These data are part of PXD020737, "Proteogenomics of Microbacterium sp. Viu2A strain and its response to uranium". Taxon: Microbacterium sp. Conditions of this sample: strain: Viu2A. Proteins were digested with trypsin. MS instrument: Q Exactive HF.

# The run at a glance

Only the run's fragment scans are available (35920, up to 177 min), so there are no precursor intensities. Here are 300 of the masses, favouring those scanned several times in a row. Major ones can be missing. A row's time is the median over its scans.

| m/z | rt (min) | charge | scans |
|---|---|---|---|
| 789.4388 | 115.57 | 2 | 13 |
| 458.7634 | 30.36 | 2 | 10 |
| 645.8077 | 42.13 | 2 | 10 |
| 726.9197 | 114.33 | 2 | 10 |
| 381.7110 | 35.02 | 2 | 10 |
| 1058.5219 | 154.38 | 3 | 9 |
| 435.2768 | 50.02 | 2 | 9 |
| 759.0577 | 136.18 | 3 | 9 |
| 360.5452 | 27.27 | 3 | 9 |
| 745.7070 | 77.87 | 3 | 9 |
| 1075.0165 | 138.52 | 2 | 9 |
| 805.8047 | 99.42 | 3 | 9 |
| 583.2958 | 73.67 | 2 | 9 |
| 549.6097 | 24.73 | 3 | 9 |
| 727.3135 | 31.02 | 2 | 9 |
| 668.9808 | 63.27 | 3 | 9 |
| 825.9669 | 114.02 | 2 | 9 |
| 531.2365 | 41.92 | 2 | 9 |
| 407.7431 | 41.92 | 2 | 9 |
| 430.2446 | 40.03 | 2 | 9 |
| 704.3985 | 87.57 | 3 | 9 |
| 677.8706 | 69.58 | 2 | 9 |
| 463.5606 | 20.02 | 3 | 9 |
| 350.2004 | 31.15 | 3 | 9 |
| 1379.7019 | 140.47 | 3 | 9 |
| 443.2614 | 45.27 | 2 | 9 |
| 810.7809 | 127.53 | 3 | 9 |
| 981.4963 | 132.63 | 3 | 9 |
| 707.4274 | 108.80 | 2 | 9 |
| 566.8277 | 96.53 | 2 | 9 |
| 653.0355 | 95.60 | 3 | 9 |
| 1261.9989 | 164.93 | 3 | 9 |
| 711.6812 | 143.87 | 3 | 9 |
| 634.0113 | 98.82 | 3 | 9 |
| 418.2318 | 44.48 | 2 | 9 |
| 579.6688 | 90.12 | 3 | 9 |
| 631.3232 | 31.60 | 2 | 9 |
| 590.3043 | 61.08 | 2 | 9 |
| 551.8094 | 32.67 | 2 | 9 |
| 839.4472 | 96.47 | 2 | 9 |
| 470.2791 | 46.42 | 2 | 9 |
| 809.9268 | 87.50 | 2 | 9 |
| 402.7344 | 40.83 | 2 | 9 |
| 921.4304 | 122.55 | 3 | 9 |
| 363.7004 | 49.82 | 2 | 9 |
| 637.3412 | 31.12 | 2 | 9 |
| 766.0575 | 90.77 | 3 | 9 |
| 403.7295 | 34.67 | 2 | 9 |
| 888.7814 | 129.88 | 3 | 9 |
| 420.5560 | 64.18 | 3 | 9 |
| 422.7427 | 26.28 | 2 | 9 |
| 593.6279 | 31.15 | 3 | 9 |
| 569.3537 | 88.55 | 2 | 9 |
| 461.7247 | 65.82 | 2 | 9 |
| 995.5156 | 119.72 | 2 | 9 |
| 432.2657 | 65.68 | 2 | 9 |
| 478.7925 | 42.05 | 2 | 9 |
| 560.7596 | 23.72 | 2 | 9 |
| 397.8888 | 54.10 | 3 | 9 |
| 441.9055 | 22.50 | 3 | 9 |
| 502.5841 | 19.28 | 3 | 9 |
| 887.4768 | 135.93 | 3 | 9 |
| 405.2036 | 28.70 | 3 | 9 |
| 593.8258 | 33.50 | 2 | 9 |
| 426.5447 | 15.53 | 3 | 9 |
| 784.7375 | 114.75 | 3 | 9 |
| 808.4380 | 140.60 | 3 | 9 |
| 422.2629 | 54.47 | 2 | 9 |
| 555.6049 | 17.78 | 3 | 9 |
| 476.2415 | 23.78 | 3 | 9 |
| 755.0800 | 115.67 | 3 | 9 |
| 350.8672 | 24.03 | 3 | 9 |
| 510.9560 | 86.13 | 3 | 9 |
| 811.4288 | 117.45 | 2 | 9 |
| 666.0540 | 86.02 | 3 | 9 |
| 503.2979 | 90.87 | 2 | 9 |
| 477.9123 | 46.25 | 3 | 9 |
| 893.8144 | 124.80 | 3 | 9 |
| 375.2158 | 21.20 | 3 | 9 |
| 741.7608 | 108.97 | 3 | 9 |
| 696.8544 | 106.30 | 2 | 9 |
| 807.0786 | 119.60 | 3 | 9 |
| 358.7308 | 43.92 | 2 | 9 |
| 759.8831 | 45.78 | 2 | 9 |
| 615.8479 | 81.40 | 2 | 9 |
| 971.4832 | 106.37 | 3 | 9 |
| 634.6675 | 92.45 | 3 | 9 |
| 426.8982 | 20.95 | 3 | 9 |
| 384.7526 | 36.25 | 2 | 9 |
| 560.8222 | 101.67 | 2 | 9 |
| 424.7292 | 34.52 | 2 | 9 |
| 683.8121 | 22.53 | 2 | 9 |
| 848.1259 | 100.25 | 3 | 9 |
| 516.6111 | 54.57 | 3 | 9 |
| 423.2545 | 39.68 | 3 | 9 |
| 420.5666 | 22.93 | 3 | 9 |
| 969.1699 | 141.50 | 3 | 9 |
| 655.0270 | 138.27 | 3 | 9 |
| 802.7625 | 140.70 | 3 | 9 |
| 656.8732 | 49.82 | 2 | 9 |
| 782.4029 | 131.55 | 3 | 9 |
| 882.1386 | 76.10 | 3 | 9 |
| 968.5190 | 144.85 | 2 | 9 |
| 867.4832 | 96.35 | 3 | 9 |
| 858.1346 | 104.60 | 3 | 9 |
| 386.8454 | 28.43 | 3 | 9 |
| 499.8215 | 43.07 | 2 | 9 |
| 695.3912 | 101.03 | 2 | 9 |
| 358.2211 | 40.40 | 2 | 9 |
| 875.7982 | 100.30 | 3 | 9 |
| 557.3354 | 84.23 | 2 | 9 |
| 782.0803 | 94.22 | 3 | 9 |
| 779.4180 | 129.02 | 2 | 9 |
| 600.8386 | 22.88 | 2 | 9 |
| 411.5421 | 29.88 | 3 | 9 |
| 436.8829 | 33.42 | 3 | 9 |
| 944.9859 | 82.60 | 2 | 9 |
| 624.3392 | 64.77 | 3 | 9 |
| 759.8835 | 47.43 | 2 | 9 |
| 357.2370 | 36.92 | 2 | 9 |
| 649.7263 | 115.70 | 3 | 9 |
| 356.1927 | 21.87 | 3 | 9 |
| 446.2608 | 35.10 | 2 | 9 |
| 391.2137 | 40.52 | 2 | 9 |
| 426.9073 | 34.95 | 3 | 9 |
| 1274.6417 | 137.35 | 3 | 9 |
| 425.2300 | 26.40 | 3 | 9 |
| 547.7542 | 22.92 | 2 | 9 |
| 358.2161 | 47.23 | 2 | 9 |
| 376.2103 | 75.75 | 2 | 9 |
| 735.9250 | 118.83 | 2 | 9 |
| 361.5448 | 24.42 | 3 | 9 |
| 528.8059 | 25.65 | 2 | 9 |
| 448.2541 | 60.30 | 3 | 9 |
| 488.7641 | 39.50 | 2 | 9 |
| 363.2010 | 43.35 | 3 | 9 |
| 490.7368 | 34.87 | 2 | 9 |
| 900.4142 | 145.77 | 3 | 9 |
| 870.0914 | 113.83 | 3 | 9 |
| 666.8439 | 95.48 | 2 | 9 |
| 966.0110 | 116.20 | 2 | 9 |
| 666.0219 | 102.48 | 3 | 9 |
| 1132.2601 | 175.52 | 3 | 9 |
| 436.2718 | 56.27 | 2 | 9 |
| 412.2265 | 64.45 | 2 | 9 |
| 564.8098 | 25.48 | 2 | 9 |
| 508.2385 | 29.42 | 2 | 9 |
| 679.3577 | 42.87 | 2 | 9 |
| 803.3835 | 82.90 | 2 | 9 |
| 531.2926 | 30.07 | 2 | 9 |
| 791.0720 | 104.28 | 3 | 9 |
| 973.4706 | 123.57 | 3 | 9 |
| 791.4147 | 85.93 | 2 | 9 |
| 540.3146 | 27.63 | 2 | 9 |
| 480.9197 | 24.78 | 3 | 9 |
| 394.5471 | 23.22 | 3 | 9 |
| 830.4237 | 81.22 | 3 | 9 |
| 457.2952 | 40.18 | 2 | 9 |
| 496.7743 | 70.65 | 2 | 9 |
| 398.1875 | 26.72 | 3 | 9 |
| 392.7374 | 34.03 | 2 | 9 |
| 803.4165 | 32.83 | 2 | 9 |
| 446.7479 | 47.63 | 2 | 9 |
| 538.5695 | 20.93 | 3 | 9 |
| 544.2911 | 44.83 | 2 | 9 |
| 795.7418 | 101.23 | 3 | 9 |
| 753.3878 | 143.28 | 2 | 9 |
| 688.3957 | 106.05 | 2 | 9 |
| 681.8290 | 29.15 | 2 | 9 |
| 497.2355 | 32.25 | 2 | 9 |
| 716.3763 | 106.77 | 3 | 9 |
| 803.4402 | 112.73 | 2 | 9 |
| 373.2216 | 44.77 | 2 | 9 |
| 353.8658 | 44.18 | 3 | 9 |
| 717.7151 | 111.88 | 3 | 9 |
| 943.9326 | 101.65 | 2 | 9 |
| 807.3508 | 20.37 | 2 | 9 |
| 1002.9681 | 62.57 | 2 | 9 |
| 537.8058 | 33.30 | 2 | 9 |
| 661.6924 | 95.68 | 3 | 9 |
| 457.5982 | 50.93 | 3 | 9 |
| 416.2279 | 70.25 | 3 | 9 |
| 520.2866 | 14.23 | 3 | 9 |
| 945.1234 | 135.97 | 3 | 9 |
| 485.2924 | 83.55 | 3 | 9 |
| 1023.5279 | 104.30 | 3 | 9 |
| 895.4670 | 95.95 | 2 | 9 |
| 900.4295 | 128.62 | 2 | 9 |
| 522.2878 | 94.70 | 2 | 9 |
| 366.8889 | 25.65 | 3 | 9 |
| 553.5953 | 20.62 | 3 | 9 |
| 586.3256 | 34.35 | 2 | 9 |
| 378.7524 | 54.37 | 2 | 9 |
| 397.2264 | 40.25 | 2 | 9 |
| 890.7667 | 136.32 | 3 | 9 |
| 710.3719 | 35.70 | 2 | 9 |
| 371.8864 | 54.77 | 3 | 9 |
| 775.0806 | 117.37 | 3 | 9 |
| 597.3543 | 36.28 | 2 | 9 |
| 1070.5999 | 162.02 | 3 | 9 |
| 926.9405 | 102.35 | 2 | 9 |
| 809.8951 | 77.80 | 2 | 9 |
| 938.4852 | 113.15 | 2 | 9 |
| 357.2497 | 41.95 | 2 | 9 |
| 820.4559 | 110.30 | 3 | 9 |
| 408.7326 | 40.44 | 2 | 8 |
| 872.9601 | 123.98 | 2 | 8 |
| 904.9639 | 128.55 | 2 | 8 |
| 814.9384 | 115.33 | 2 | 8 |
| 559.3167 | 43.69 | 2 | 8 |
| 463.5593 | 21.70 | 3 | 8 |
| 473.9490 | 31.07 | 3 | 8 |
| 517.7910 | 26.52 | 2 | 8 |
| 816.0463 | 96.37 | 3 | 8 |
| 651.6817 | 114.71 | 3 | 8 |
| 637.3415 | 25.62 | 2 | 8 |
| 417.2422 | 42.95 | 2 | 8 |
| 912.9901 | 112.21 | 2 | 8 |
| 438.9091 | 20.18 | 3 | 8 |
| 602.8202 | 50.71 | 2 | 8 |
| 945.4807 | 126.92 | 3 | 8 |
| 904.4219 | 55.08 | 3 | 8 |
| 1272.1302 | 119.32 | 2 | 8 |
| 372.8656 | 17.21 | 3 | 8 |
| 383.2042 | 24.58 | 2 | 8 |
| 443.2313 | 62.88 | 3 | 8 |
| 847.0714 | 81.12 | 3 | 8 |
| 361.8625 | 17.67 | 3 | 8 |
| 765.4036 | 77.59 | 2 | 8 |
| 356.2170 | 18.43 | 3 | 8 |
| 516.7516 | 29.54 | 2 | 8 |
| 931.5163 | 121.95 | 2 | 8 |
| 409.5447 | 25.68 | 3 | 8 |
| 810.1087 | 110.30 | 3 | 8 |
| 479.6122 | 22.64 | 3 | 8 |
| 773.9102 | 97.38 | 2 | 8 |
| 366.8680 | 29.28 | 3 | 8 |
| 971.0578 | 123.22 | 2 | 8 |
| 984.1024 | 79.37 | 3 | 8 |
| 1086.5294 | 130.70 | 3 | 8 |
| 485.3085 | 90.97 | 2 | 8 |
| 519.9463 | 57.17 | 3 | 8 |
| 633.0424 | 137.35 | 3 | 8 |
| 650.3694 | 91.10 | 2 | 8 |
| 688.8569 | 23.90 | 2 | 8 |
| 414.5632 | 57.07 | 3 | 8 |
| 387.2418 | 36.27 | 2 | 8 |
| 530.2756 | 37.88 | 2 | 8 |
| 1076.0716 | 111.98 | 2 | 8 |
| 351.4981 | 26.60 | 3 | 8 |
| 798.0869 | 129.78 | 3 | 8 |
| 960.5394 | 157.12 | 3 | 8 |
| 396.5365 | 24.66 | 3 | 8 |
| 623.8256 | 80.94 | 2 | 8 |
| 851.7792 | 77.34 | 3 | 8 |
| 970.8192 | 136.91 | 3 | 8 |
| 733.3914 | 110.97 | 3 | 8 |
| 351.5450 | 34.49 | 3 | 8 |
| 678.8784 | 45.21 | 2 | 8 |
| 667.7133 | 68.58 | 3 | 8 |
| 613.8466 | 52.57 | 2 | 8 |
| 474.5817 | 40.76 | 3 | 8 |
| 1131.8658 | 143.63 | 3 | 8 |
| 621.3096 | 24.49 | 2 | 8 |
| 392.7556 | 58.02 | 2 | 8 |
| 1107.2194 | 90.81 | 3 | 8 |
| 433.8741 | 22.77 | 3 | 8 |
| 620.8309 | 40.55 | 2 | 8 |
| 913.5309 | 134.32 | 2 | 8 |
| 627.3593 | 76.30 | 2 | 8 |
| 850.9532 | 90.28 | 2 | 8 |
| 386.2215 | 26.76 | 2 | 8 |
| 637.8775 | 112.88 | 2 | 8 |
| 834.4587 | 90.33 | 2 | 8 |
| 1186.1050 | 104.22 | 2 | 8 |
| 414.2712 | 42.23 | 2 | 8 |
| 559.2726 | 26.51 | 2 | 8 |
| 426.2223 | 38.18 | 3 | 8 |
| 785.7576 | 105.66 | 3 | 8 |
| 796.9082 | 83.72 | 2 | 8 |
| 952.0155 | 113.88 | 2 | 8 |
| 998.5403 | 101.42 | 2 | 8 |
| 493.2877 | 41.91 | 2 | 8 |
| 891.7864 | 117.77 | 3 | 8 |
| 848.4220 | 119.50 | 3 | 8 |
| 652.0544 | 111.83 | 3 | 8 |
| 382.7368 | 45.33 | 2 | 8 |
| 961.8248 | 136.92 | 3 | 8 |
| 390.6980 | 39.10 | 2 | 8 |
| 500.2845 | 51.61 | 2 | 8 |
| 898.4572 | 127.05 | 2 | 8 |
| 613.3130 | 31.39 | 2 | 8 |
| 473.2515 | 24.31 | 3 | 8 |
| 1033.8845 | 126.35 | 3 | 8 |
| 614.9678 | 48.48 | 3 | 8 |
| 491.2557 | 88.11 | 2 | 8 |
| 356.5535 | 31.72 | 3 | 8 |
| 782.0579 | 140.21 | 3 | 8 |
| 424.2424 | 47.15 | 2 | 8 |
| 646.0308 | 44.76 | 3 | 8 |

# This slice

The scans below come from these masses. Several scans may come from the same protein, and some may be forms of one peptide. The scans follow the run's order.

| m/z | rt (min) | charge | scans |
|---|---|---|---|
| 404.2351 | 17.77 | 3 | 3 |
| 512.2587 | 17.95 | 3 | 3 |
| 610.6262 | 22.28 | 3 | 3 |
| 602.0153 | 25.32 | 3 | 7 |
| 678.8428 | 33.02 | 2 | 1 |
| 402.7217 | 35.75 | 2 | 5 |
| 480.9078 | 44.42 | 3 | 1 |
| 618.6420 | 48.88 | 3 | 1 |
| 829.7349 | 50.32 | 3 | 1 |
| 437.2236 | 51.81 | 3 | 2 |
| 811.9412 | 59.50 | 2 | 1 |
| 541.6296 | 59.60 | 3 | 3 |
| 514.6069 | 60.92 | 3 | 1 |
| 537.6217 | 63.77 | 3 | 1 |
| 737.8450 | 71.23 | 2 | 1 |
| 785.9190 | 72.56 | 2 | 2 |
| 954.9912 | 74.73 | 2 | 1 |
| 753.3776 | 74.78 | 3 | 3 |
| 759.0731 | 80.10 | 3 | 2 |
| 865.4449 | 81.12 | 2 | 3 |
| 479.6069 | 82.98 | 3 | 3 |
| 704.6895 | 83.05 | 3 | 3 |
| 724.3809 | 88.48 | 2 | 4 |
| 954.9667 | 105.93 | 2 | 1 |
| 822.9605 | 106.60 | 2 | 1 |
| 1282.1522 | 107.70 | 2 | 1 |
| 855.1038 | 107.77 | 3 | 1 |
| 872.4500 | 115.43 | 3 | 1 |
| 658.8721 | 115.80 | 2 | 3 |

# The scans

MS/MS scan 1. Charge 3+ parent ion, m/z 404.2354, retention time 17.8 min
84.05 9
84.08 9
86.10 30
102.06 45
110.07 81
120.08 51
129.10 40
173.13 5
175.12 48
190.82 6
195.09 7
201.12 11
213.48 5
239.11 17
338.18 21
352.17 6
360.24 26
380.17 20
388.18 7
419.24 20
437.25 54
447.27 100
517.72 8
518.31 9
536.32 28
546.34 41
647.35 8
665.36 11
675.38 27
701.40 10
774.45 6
Marked peaks: Imm-E-H2O (84.05), Imm-K-NH3 (84.08), Imm-E (102.06), Imm-H (110.07), int TV-CO (173.13), y(1) (175.12), int TV (201.12), b(2) (239.11), b(3) (338.18), y(3) (360.24), b(4)-H2O (419.24), b(4) (437.25), y(4) (447.27), b(5)-H2O (518.31), b(5) (536.32), y(5) (546.34), b(6)-H2O (647.35), b(6) (665.36), y(6) (675.38), y(7) (774.45)
Suggested sequence: HTVVVEVSGKR (near certain, 99%)
Source protein: ATP-grasp domain-containing protein (F6W70_15260, A0A4Y4B6G9, Microbacterium maritypicum)

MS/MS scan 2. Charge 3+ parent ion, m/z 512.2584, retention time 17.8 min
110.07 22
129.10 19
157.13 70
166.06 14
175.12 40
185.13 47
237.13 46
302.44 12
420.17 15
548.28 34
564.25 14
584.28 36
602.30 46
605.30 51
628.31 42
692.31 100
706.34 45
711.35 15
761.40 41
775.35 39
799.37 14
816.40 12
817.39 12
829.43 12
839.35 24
Marked peaks: Imm-H (110.07), y(1) (175.12), b(2) (237.13), y(5) (548.28), b(5)-H2O (584.28), b(5) (602.30), y(6) (605.30), y(7) (706.34), y(8)-H2O (816.40), y(8)-NH3 (817.39), b(7) (829.43)
Suggested sequence: VHTTYVQTGSQTGR (very likely, 90%)
Source protein: DNA polymerase I (polA, A0A4Y4B5C0, Microbacterium maritypicum)

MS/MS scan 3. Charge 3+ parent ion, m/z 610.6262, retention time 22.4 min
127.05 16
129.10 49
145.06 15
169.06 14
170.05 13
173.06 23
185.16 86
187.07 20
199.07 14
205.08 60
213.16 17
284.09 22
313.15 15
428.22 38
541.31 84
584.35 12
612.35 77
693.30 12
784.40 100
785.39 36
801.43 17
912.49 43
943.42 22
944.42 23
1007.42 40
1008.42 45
Marked peaks: int GS-H2O (127.05), int GS (145.06), int GD (173.06), y(2)-H2O (187.07), y(2) (205.08), int PTN (313.15), b(4) (428.22), b(5) (541.31), a(6) (584.35), b(6) (612.35), b(8) (784.40), b(9) (912.49)
Suggested sequence: RAEALAGDKPTNAGSEGDA (very likely, 90%)
Source protein: Protein translocase subunit SecD (secD, A0AAD4A056, Microbacterium maritypicum)

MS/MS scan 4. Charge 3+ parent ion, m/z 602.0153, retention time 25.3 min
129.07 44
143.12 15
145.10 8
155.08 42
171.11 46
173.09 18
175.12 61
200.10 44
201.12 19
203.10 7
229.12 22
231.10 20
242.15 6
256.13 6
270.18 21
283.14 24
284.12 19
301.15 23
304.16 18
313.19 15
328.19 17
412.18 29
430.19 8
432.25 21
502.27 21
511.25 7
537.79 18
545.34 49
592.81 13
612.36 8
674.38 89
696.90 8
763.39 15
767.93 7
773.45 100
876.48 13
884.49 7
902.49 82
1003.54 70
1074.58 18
Marked peaks: a(2) (143.12), b(2) (171.11), y(1) (175.12), b(3) (270.18), y(5) (612.36), y(14)^2 (696.90), y(16)^2 (767.93)
Suggested sequence: VAVAAGTAGRPAAVPPSRR (very likely, 90%)
Source protein: ATP-grasp domain-containing protein (F6W70_15260, A0A4Y4B6G9, Microbacterium maritypicum)

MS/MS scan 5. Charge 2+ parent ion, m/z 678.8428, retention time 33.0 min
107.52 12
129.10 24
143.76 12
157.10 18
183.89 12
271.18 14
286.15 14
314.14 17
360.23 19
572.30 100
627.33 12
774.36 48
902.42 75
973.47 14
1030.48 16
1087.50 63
Marked peaks: a(2) (129.10), b(2) (157.10), y(3)-H2O (271.18), y(4) (360.23), y(6) (572.30), y(8) (774.36), y(10) (902.42), y(11) (973.47), y(12) (1030.48), y(13) (1087.50)
Suggested sequence: GVIGGAGASDPDAAAK (near certain, 99%)
Source protein: DUF3710 domain-containing protein (F6W70_08860, A0AAD3X549, Microbacterium maritypicum)

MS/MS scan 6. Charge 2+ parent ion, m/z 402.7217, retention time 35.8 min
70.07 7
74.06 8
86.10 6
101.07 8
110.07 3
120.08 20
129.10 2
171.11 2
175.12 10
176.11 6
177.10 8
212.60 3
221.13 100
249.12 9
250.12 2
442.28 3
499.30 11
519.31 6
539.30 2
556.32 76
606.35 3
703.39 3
Marked peaks: Imm-P (70.07), a(1) (74.06), Imm-L/I (86.10), Imm-F (120.08), int GI (171.11), y(1) (175.12), a(2) (221.13), b(2) (249.12), y(4) (442.28), y(5) (499.30), y(6)-NH3 (539.30), y(6) (556.32), y(7) (703.39)
Suggested sequence: TFGGPGIR (near certain, 99%)
Source protein: ATP-grasp domain-containing protein (F6W70_15260, A0A4Y4B6G9, Microbacterium maritypicum)

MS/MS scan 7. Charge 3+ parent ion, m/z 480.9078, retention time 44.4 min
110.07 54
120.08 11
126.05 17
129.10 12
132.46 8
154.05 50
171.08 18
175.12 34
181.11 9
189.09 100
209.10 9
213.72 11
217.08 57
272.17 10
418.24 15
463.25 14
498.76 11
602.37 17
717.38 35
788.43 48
Marked peaks: Imm-H (110.07), y(1) (175.12), int AH-CO (181.11), a(2) (189.09), int AH (209.10), b(2) (217.08), y(4) (418.24), y(9)^2 (463.25), y(10)^2 (498.76), y(6) (602.37), y(7) (717.38), y(8) (788.43)
Suggested sequence: SELDAHADALTAAR (near certain, 99%)
Source protein: DNA repair protein RecN (recN, A0A4Y4BCY9, Microbacterium maritypicum)

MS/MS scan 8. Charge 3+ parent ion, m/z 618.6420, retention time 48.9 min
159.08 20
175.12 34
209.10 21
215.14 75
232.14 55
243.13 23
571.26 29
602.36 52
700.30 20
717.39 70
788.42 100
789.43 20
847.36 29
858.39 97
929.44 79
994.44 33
Relative to scan 7, this peptide measures about 413.20 Da heavier. The peaks in common include that scan's y(1), y(6), y(7) and y(8).
Marked peaks: a(2) (159.08), y(1) (175.12), int AH (209.10), int LT (215.14), int EL (243.13), y(6) (602.36), y(7) (717.39), y(8) (788.42), b(8) (858.39), b(9) (929.44)
Suggested sequence: DAARSELDAHADALTAAR (very likely, 90%)
Source protein: DNA repair protein RecN (recN, A0A4Y4BCY9, Microbacterium maritypicum)

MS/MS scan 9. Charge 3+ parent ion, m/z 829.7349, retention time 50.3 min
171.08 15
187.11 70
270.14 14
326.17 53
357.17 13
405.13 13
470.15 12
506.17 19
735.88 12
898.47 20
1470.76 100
Marked peaks: b(2) (187.11), b(3)-H2O (270.14), int DPI (326.17), b(4)-H2O (357.17), int SSDD (405.13), y(15)^2 (735.88), y(18)^2 (898.47), y(15) (1470.76)
Suggested sequence: SVTSSDDPIDPSSGSAAESSPRPLK (toss-up, 60%)
Source protein: D-inositol 3-phosphate glycosyltransferase (F6W70_00955, A0AAD3X2S0, Microbacterium maritypicum), if the peptide is right

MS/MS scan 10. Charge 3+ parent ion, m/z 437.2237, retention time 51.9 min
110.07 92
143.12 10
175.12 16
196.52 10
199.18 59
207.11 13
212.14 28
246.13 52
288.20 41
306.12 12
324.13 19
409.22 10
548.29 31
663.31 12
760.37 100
Marked peaks: Imm-H (110.07), y(1) (175.12), a(2) (199.18), y(2) (288.20), int ADH (324.13), y(4) (548.29), y(5) (663.31), y(6) (760.37)
Suggested sequence: LLADHPDMEIR (near certain, 99%)
Source protein: N-acetyl-gamma-glutamyl-phosphate reductase (argC, A0ACD4BA41, Microbacterium maritypicum)

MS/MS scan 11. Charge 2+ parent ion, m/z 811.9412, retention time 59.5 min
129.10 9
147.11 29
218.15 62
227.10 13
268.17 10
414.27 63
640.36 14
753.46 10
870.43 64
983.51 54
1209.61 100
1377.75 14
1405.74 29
Marked peaks: y(1)-H2O (129.10), y(1) (147.11), y(2) (218.15), int PE (227.10), int PVA (268.17), y(4) (414.27), y(6) (640.36), y(7) (753.46), b(8) (870.43), b(9) (983.51), b(11) (1209.61), b(13) (1405.74)
Suggested sequence: VADALREDIPEPVAK (very likely, 90%)
Source protein: DNA polymerase I (polA, A0A4Y4B5C0, Microbacterium maritypicum)

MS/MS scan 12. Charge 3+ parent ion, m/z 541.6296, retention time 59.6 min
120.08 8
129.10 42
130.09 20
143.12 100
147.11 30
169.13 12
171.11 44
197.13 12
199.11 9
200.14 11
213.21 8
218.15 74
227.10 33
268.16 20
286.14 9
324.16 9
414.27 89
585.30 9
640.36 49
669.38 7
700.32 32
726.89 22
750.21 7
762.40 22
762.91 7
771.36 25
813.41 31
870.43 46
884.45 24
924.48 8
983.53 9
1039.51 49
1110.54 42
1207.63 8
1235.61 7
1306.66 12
The same neutral mass as scan 11, in a different charge state and at about the same time. The peaks in common include scan 11's b(8), y(1), y(2), y(4) and y(6).
Marked peaks: y(1)-H2O (129.10), y(1)-NH3 (130.09), a(2) (143.12), y(1) (147.11), int PV-CO (169.13), b(2) (171.11), int PV (197.13), int PE-CO (199.11), y(2)-H2O (200.14), y(2) (218.15), int PE (227.10), int PVA (268.16), b(3) (286.14), int PEP (324.16), y(4) (414.27), y(6) (640.36), y(12)^2 (669.38), y(13)^2 (726.89), y(14)^2 (762.40), b(8) (870.43), b(12) (1306.66)
Suggested sequence: VADALREDIPEPVAK (near certain, 99%)
Source protein: DNA polymerase I (polA, A0A4Y4B5C0, Microbacterium maritypicum)

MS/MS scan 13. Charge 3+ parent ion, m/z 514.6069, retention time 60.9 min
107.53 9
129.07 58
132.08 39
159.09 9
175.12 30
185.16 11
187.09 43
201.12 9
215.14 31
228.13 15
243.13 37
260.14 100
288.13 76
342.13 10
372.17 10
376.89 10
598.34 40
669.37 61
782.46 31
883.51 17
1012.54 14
Marked peaks: int AG (129.07), Imm-W (159.09), y(1) (175.12), int TL (215.14), int LE (243.13), a(2) (260.14), b(2) (288.13), int LEE (372.17), y(5) (598.34), y(6) (669.37), y(7) (782.46), y(8) (883.51), y(9) (1012.54)
Suggested sequence: TWLEETLAGHTKR (near certain, 99%)
Source protein: ATP-dependent Clp protease proteolytic subunit (NMQ05_07520, A0ACD4BAA0, Microbacterium maritypicum)

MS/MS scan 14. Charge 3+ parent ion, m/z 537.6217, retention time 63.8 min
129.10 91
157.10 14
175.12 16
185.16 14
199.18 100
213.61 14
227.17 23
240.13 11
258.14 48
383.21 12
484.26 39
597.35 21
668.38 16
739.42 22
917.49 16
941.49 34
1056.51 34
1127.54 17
Marked peaks: y(1) (175.12), a(2) (199.18), b(2) (227.17), int LSG-H2O (240.13), int LSG (258.14), y(3) (383.21), y(4) (484.26), y(5) (597.35), y(6) (668.38), y(7) (739.42), y(9) (941.49), y(10) (1056.51), y(11) (1127.54)
Suggested sequence: LLSGLADSDAALTHAR (near certain, 99%)
Source protein: DNA repair protein RecN (recN, A0A4Y4BCY9, Microbacterium maritypicum)

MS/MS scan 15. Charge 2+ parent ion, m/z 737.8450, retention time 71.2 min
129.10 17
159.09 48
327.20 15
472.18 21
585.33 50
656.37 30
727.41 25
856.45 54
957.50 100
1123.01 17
Marked peaks: Imm-W (159.09), y(5) (585.33), y(6) (656.37), y(7) (727.41), y(8) (856.45), y(9) (957.50)
Suggested sequence: ESDWTEAAPEALR (very likely, 90%)
Source protein: DNA polymerase I (polA, A0A4Y4B5C0, Microbacterium maritypicum)

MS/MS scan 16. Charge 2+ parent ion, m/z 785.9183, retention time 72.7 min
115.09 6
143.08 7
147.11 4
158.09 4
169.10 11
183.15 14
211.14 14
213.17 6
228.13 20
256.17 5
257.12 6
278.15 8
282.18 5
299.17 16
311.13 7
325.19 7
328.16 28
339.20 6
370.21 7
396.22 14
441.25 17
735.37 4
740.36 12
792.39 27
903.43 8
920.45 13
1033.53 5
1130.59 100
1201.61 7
Marked peaks: a(2) (115.09), b(2) (143.08), y(1) (147.11), int AP (169.10), int PI-CO (183.15), int PI (211.14), int LN (228.13), b(3) (256.17), y(2) (278.15), int API (282.18), int ALN (299.17), int PIQ (339.20), b(4) (370.21), int LNAP (396.22), b(5) (441.25), y(7) (735.37), y(8) (792.39), y(9)-NH3 (903.43), y(9) (920.45), y(10) (1033.53), y(11) (1130.59), y(12) (1201.61)
Suggested sequence: AALNAPIQGSAADIMK (near certain, 99%)
Source protein: DNA polymerase I (polA, A0A4Y4B5C0, Microbacterium maritypicum)

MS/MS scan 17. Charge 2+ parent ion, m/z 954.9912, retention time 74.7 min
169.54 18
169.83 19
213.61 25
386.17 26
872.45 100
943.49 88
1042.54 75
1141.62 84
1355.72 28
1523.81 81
Marked peaks: b(5) (386.17), y(8) (872.45), y(9) (943.49), y(10) (1042.54), y(11) (1141.62), y(13) (1355.72), y(15) (1523.81)
Suggested sequence: GAADAPADVVVAPSAVDEVR (very likely, 90%)
Source protein: WYL domain-containing protein (PWF71_08440, A0AAJ5VEC6, Microbacterium maritypicum)

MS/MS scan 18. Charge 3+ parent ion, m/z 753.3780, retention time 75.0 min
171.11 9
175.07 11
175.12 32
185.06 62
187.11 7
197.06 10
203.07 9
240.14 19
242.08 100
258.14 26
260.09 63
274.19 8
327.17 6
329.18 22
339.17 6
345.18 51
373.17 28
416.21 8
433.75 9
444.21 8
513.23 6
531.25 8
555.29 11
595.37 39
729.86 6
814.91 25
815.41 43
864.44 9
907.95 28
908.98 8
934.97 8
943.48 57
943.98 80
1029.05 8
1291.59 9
Marked peaks: int GI (171.11), a(2) (175.07), y(1) (175.12), b(2)-H2O (185.06), int SV (187.11), b(2) (203.07), int SGI-H2O (240.14), b(3)-H2O (242.08), int SGI (258.14), b(3) (260.09), y(2) (274.19), int SGIA (329.18), a(4) (345.18), b(4) (373.17), a(5) (416.21), y(7)^2 (433.75), b(5) (444.21), b(6)-H2O (513.23), b(6) (531.25), y(9)^2 (555.29), y(5) (595.37), y(12)^2 (729.86), y(14)^2 (814.91), y(14)^2 M+1 (815.41), y(15)^2 (864.44), y(16)^2 (907.95), y(17)-NH3^2 (934.97), y(17)^2 (943.48), y(17)^2 M+1 (943.98)
Suggested sequence: DSGIASVAVYADQDRDALHVR (near certain, 99%)
Source protein: ATP-grasp domain-containing protein (F6W70_15260, A0A4Y4B6G9, Microbacterium maritypicum)

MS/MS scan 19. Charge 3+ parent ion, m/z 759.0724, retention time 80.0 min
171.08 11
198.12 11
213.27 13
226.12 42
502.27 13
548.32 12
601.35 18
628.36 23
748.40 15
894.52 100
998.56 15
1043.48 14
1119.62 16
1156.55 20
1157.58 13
Marked peaks: int PQ-CO (198.12), int PQ (226.12), int PGRGFL (628.36), y(8) (894.52), b(10) (1043.48), y(10) (1119.62), b(11) (1156.55)
Suggested sequence: INGEDPGRGFLPQPGPIHVFK (toss-up, 60%)
Source protein: ATP-grasp domain-containing protein (F6W70_15260, A0A4Y4B6G9, Microbacterium maritypicum), if the peptide is right

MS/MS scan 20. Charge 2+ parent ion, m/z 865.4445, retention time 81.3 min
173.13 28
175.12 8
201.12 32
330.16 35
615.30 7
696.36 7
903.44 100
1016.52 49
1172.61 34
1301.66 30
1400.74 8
Marked peaks: a(2) (173.13), y(1) (175.12), b(2) (201.12), b(3) (330.16), b(6) (615.30), b(7)-H2O (696.36), y(8) (903.44), y(9) (1016.52), y(11) (1172.61), y(12) (1301.66), y(13) (1400.74)
Suggested sequence: TVEVEGVIPVSC[+57.0215]GIDR (near certain, 99%)
Source protein: D-inositol 3-phosphate glycosyltransferase (F6W70_00955, A0AAD3X2S0, Microbacterium maritypicum)

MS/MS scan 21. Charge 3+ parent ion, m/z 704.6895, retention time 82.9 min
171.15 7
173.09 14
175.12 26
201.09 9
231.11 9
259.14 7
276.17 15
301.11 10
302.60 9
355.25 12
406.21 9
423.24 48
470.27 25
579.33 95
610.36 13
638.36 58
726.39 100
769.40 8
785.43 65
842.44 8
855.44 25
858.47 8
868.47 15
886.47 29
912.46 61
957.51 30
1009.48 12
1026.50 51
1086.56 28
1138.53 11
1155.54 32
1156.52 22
Marked peaks: a(2) (171.15), int TA (173.09), y(1) (175.12), int AE (201.09), y(2)-NH3 (259.14), y(2) (276.17), int ENG (301.11), b(3) (355.25), y(3)-NH3 (406.21), y(3) (423.24), b(4) (470.27), y(5) (579.33), a(6) (610.36), b(6) (638.36), y(6) (726.39), b(7) (785.43), y(7) (855.44), b(8)-H2O (868.47), b(8) (886.47), y(8) (912.46), b(9) (957.51), y(9)-NH3 (1009.48), y(9) (1026.50), b(10) (1086.56), y(10)-NH3 (1138.53), y(10) (1155.54)
Suggested sequence: VVRDPAFTAENGEFGVFTR (near certain, 99%)
Source protein: ATP-grasp domain-containing protein (F6W70_15260, A0A4Y4B6G9, Microbacterium maritypicum)

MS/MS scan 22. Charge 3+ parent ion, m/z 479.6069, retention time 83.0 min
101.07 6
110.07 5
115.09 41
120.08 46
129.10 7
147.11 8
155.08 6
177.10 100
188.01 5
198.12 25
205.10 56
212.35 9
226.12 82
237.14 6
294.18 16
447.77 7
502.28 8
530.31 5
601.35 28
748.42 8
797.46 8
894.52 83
Marked peaks: Imm-Q (101.07), Imm-H (110.07), Imm-F (120.08), y(1)-H2O (129.10), y(1) (147.11), int PG (155.08), a(2) (177.10), int PQ-CO (198.12), b(2) (205.10), int PQ (226.12), int HV (237.14), y(2) (294.18), y(8)^2 (447.77), int PGPIH (502.28), y(4) (530.31), int PGPIHV (601.35), y(7) (797.46), y(8) (894.52)
Suggested sequence: GFLPQPGPIHVFK (near certain, 99%)
Source protein: ATP-grasp domain-containing protein (F6W70_15260, A0A4Y4B6G9, Microbacterium maritypicum)

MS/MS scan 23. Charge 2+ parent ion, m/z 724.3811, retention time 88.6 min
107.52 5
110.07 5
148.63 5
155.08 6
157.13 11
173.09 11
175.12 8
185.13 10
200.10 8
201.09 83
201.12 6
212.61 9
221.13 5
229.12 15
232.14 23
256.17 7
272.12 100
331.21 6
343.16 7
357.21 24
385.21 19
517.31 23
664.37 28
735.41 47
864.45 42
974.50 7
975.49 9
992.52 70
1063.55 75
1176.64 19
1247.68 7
Marked peaks: int AL-CO (157.13), a(2) (173.09), y(1) (175.12), int AL (185.13), int AQ (200.10), b(2) (201.09), y(2) (232.14), int ALA (256.17), b(3) (272.12), y(3) (331.21), a(4) (357.21), b(4) (385.21), y(5) (517.31), y(6) (664.37), y(7) (735.41), y(8) (864.45), y(9)-H2O (974.50), y(9)-NH3 (975.49), y(9) (992.52), y(10) (1063.55), y(11) (1176.64), y(12) (1247.68)
Suggested sequence: AEALAQEAFSVVGR (near certain, 99%)
Source protein: DNA polymerase I (polA, A0A4Y4B5C0, Microbacterium maritypicum)

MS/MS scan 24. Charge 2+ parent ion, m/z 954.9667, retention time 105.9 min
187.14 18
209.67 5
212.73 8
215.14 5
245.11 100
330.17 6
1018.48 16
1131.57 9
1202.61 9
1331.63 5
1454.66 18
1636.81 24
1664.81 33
Marked peaks: a(2) (187.14), b(2) (215.14), y(2) (245.11), b(3) (330.17), y(8) (1018.48), y(9) (1131.57), y(10) (1202.61), y(11) (1331.63), b(12) (1454.66), a(14) (1636.81), b(14) (1664.81)
Suggested sequence: TLDTFEALYRDEPLPE (near certain, 99%)
Source protein: D-inositol 3-phosphate glycosyltransferase (F6W70_00955, A0AAD3X2S0, Microbacterium maritypicum)

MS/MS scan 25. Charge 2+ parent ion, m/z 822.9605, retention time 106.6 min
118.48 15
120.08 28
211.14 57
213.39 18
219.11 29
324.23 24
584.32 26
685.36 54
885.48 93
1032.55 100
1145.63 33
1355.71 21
Marked peaks: Imm-F (120.08), int PL (211.14), b(2) (219.11), int PLL (324.23), y(6) (584.32), y(7) (685.36), y(9) (885.48), y(10) (1032.55), y(11) (1145.63)
Suggested sequence: FAAPLLFTVTPSAGPR (very likely, 90%)
Source protein: Galactokinase (galK, A0AAD3X2T3, Microbacterium maritypicum)

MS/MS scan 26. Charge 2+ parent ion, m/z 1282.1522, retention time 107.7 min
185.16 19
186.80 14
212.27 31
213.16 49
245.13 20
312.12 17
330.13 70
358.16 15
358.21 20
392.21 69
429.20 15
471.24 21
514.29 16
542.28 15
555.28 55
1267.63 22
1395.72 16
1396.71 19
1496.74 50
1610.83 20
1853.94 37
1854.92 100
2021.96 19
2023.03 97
Marked peaks: a(2) (185.16), b(2) (213.16), int PF (245.13), int EEA-H2O (312.12), int EEA (330.13), int VEE (358.16), int PFL (358.21), y(4) (392.21), int VEEA (429.20), b(4) (471.24), a(5) (514.29), b(5) (542.28), y(5) (555.28), y(11) (1267.63), y(13) (1496.74), y(16) (1853.94)
Suggested sequence: LVEEAPAPFLTQEQNDLLYSASK (very likely, 90%)
Source protein: ATP-grasp domain-containing protein (F6W70_15260, A0A4Y4B6G9, Microbacterium maritypicum)

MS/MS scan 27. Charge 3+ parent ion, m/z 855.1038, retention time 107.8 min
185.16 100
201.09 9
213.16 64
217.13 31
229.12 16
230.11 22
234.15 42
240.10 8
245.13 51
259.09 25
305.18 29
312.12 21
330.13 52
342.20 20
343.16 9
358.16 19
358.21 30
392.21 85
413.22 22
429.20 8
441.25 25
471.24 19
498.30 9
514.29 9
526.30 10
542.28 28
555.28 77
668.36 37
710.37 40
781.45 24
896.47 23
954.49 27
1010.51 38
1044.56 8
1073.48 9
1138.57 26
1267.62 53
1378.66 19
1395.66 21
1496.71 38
The same neutral mass as scan 26, at another charge and at about the same time. The peaks in common include scan 26's b(2), b(4), b(5), y(4), y(5), y(11) and y(13).
Marked peaks: a(2) (185.16), int EA (201.09), b(2) (213.16), int PF-CO (217.13), int VE (229.12), int TQ (230.11), y(2) (234.15), int PF (245.13), int EE (259.09), y(3) (305.18), int EEA-H2O (312.12), int EEA (330.13), b(3) (342.20), int VEE (358.16), int PFL (358.21), y(4) (392.21), int VEEA (429.20), b(4) (471.24), a(5) (514.29), int PAPFL (526.30), b(5) (542.28), y(5) (555.28), y(6) (668.36), b(7) (710.37), y(7) (781.45), y(8) (896.47), b(9) (954.49), y(9) (1010.51), y(10) (1138.57), y(11) (1267.62), y(12)-NH3 (1378.66), y(12) (1395.66), y(13) (1496.71)
Suggested sequence: LVEEAPAPFLTQEQNDLLYSASK (near certain, 99%)
Source protein: ATP-grasp domain-containing protein (F6W70_15260, A0A4Y4B6G9, Microbacterium maritypicum)

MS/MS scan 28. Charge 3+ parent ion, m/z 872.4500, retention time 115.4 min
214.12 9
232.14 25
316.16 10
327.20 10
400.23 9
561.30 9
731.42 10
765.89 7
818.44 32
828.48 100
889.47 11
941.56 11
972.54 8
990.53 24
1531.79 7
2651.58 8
Marked peaks: b(2) (214.12), int PFA (316.16), b(3) (327.20), y(3) (400.23), y(6) (731.42), y(7) (828.48), y(8) (941.56)
Suggested sequence: VNLIGEHTDYNDGFVLPFAIPQR (very likely, 90%)
Source protein: Galactokinase (galK, A0AAD3X2T3, Microbacterium maritypicum)

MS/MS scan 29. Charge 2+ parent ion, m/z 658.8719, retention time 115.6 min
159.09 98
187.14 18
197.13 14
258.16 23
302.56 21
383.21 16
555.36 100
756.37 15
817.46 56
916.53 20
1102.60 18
Marked peaks: Imm-W (159.09), a(2) (187.14), b(2)-H2O (197.13), b(3)-H2O (383.21), y(5) (555.36), y(7) (817.46), y(8) (916.53), y(9) (1102.60)
Suggested sequence: ITWVFDPLVAR (very likely, 90%)
Source protein: N-acetyltransferase domain-containing protein (MLI01_30640, A0A4Y4BBH0, Microbacterium maritypicum)

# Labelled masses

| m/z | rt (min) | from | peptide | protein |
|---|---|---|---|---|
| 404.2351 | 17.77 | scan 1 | HTVVVEVSGKR | ATP-grasp domain-containing protein (A0A4Y4B6G9) |
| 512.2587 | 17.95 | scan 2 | VHTTYVQTGSQTGR | polA |
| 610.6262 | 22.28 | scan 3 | RAEALAGDKPTNAGSEGDA | secD |
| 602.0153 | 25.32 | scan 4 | VAVAAGTAGRPAAVPPSRR | ATP-grasp domain-containing protein (A0A4Y4B6G9) |
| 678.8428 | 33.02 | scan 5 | GVIGGAGASDPDAAAK | DUF3710 domain-containing protein (A0AAD3X549) |
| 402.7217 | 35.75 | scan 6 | TFGGPGIR | ATP-grasp domain-containing protein (A0A4Y4B6G9) |
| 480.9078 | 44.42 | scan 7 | SELDAHADALTAAR | recN |
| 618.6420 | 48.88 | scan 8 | DAARSELDAHADALTAAR | recN |
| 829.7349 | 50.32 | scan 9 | SVTSSDDPIDPSSGSAAESSPRPLK (uncertain) | D-inositol 3-phosphate glycosyltransferase (A0AAD3X2S0), if the peptide is right |
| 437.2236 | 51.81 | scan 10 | LLADHPDMEIR | argC |
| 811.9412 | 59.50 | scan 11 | VADALREDIPEPVAK | polA |
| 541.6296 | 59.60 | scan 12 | VADALREDIPEPVAK | polA |
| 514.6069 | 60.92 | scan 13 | TWLEETLAGHTKR | ATP-dependent Clp protease proteolytic subunit (A0ACD4BAA0) |
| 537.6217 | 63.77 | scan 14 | LLSGLADSDAALTHAR | recN |
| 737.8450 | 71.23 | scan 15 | ESDWTEAAPEALR | polA |
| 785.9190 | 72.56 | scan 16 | AALNAPIQGSAADIMK | polA |
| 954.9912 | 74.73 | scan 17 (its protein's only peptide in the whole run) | GAADAPADVVVAPSAVDEVR | WYL domain-containing protein (A0AAJ5VEC6) (rests on one peptide) |
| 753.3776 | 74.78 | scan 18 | DSGIASVAVYADQDRDALHVR | ATP-grasp domain-containing protein (A0A4Y4B6G9) |
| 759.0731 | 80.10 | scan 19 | INGEDPGRGFLPQPGPIHVFK (uncertain) | ATP-grasp domain-containing protein (A0A4Y4B6G9), if the peptide is right |
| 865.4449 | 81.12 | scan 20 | TVEVEGVIPVSC[+57.0215]GIDR | D-inositol 3-phosphate glycosyltransferase (A0AAD3X2S0) |
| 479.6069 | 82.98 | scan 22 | GFLPQPGPIHVFK | ATP-grasp domain-containing protein (A0A4Y4B6G9) |
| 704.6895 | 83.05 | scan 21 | VVRDPAFTAENGEFGVFTR | ATP-grasp domain-containing protein (A0A4Y4B6G9) |
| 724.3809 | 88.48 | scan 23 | AEALAQEAFSVVGR | polA |
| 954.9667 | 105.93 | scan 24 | TLDTFEALYRDEPLPE | D-inositol 3-phosphate glycosyltransferase (A0AAD3X2S0) |
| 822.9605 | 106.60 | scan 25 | FAAPLLFTVTPSAGPR | galK |
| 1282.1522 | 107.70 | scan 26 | LVEEAPAPFLTQEQNDLLYSASK | ATP-grasp domain-containing protein (A0A4Y4B6G9) |
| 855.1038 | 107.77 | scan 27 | LVEEAPAPFLTQEQNDLLYSASK | ATP-grasp domain-containing protein (A0A4Y4B6G9) |
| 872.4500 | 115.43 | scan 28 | VNLIGEHTDYNDGFVLPFAIPQR | galK |
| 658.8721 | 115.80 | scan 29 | ITWVFDPLVAR | N-acetyltransferase domain-containing protein (A0A4Y4BBH0) |

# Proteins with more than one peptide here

- Scans 1, 4, 6, 18, 21, 22, 26 and 27: 7 peptides of ATP-grasp domain-containing protein (F6W70_15260, A0A4Y4B6G9, Microbacterium maritypicum). These scans cover residues 25-45, 240-262, 347-367, 425-443, 470-480 and 489-507 of its 588 residues. Scan 19 may belong here too.
- Scans 2, 11, 12, 15, 16 and 23: 5 peptides of DNA polymerase I (polA, A0A4Y4B5C0, Microbacterium maritypicum). These scans cover residues 356-368, 458-472, 511-524, 602-615 and 790-805 of its 877 residues.
- Scans 7, 8 and 14: 3 peptides of DNA repair protein RecN (recN, A0A4Y4BCY9, Microbacterium maritypicum). These scans cover residues 358-375 and 538-553 of its 563 residues.
- Scans 20 and 24: 2 peptides of D-inositol 3-phosphate glycosyltransferase (F6W70_00955, A0AAD3X2S0, Microbacterium maritypicum). These scans cover residues 203-218 and 395-410 of its 410 residues. Scan 9 may belong here too.
- Scans 25 and 28: 2 peptides of Galactokinase (galK, A0AAD3X2T3, Microbacterium maritypicum). These scans cover residues 29-51 and 378-393 of its 396 residues.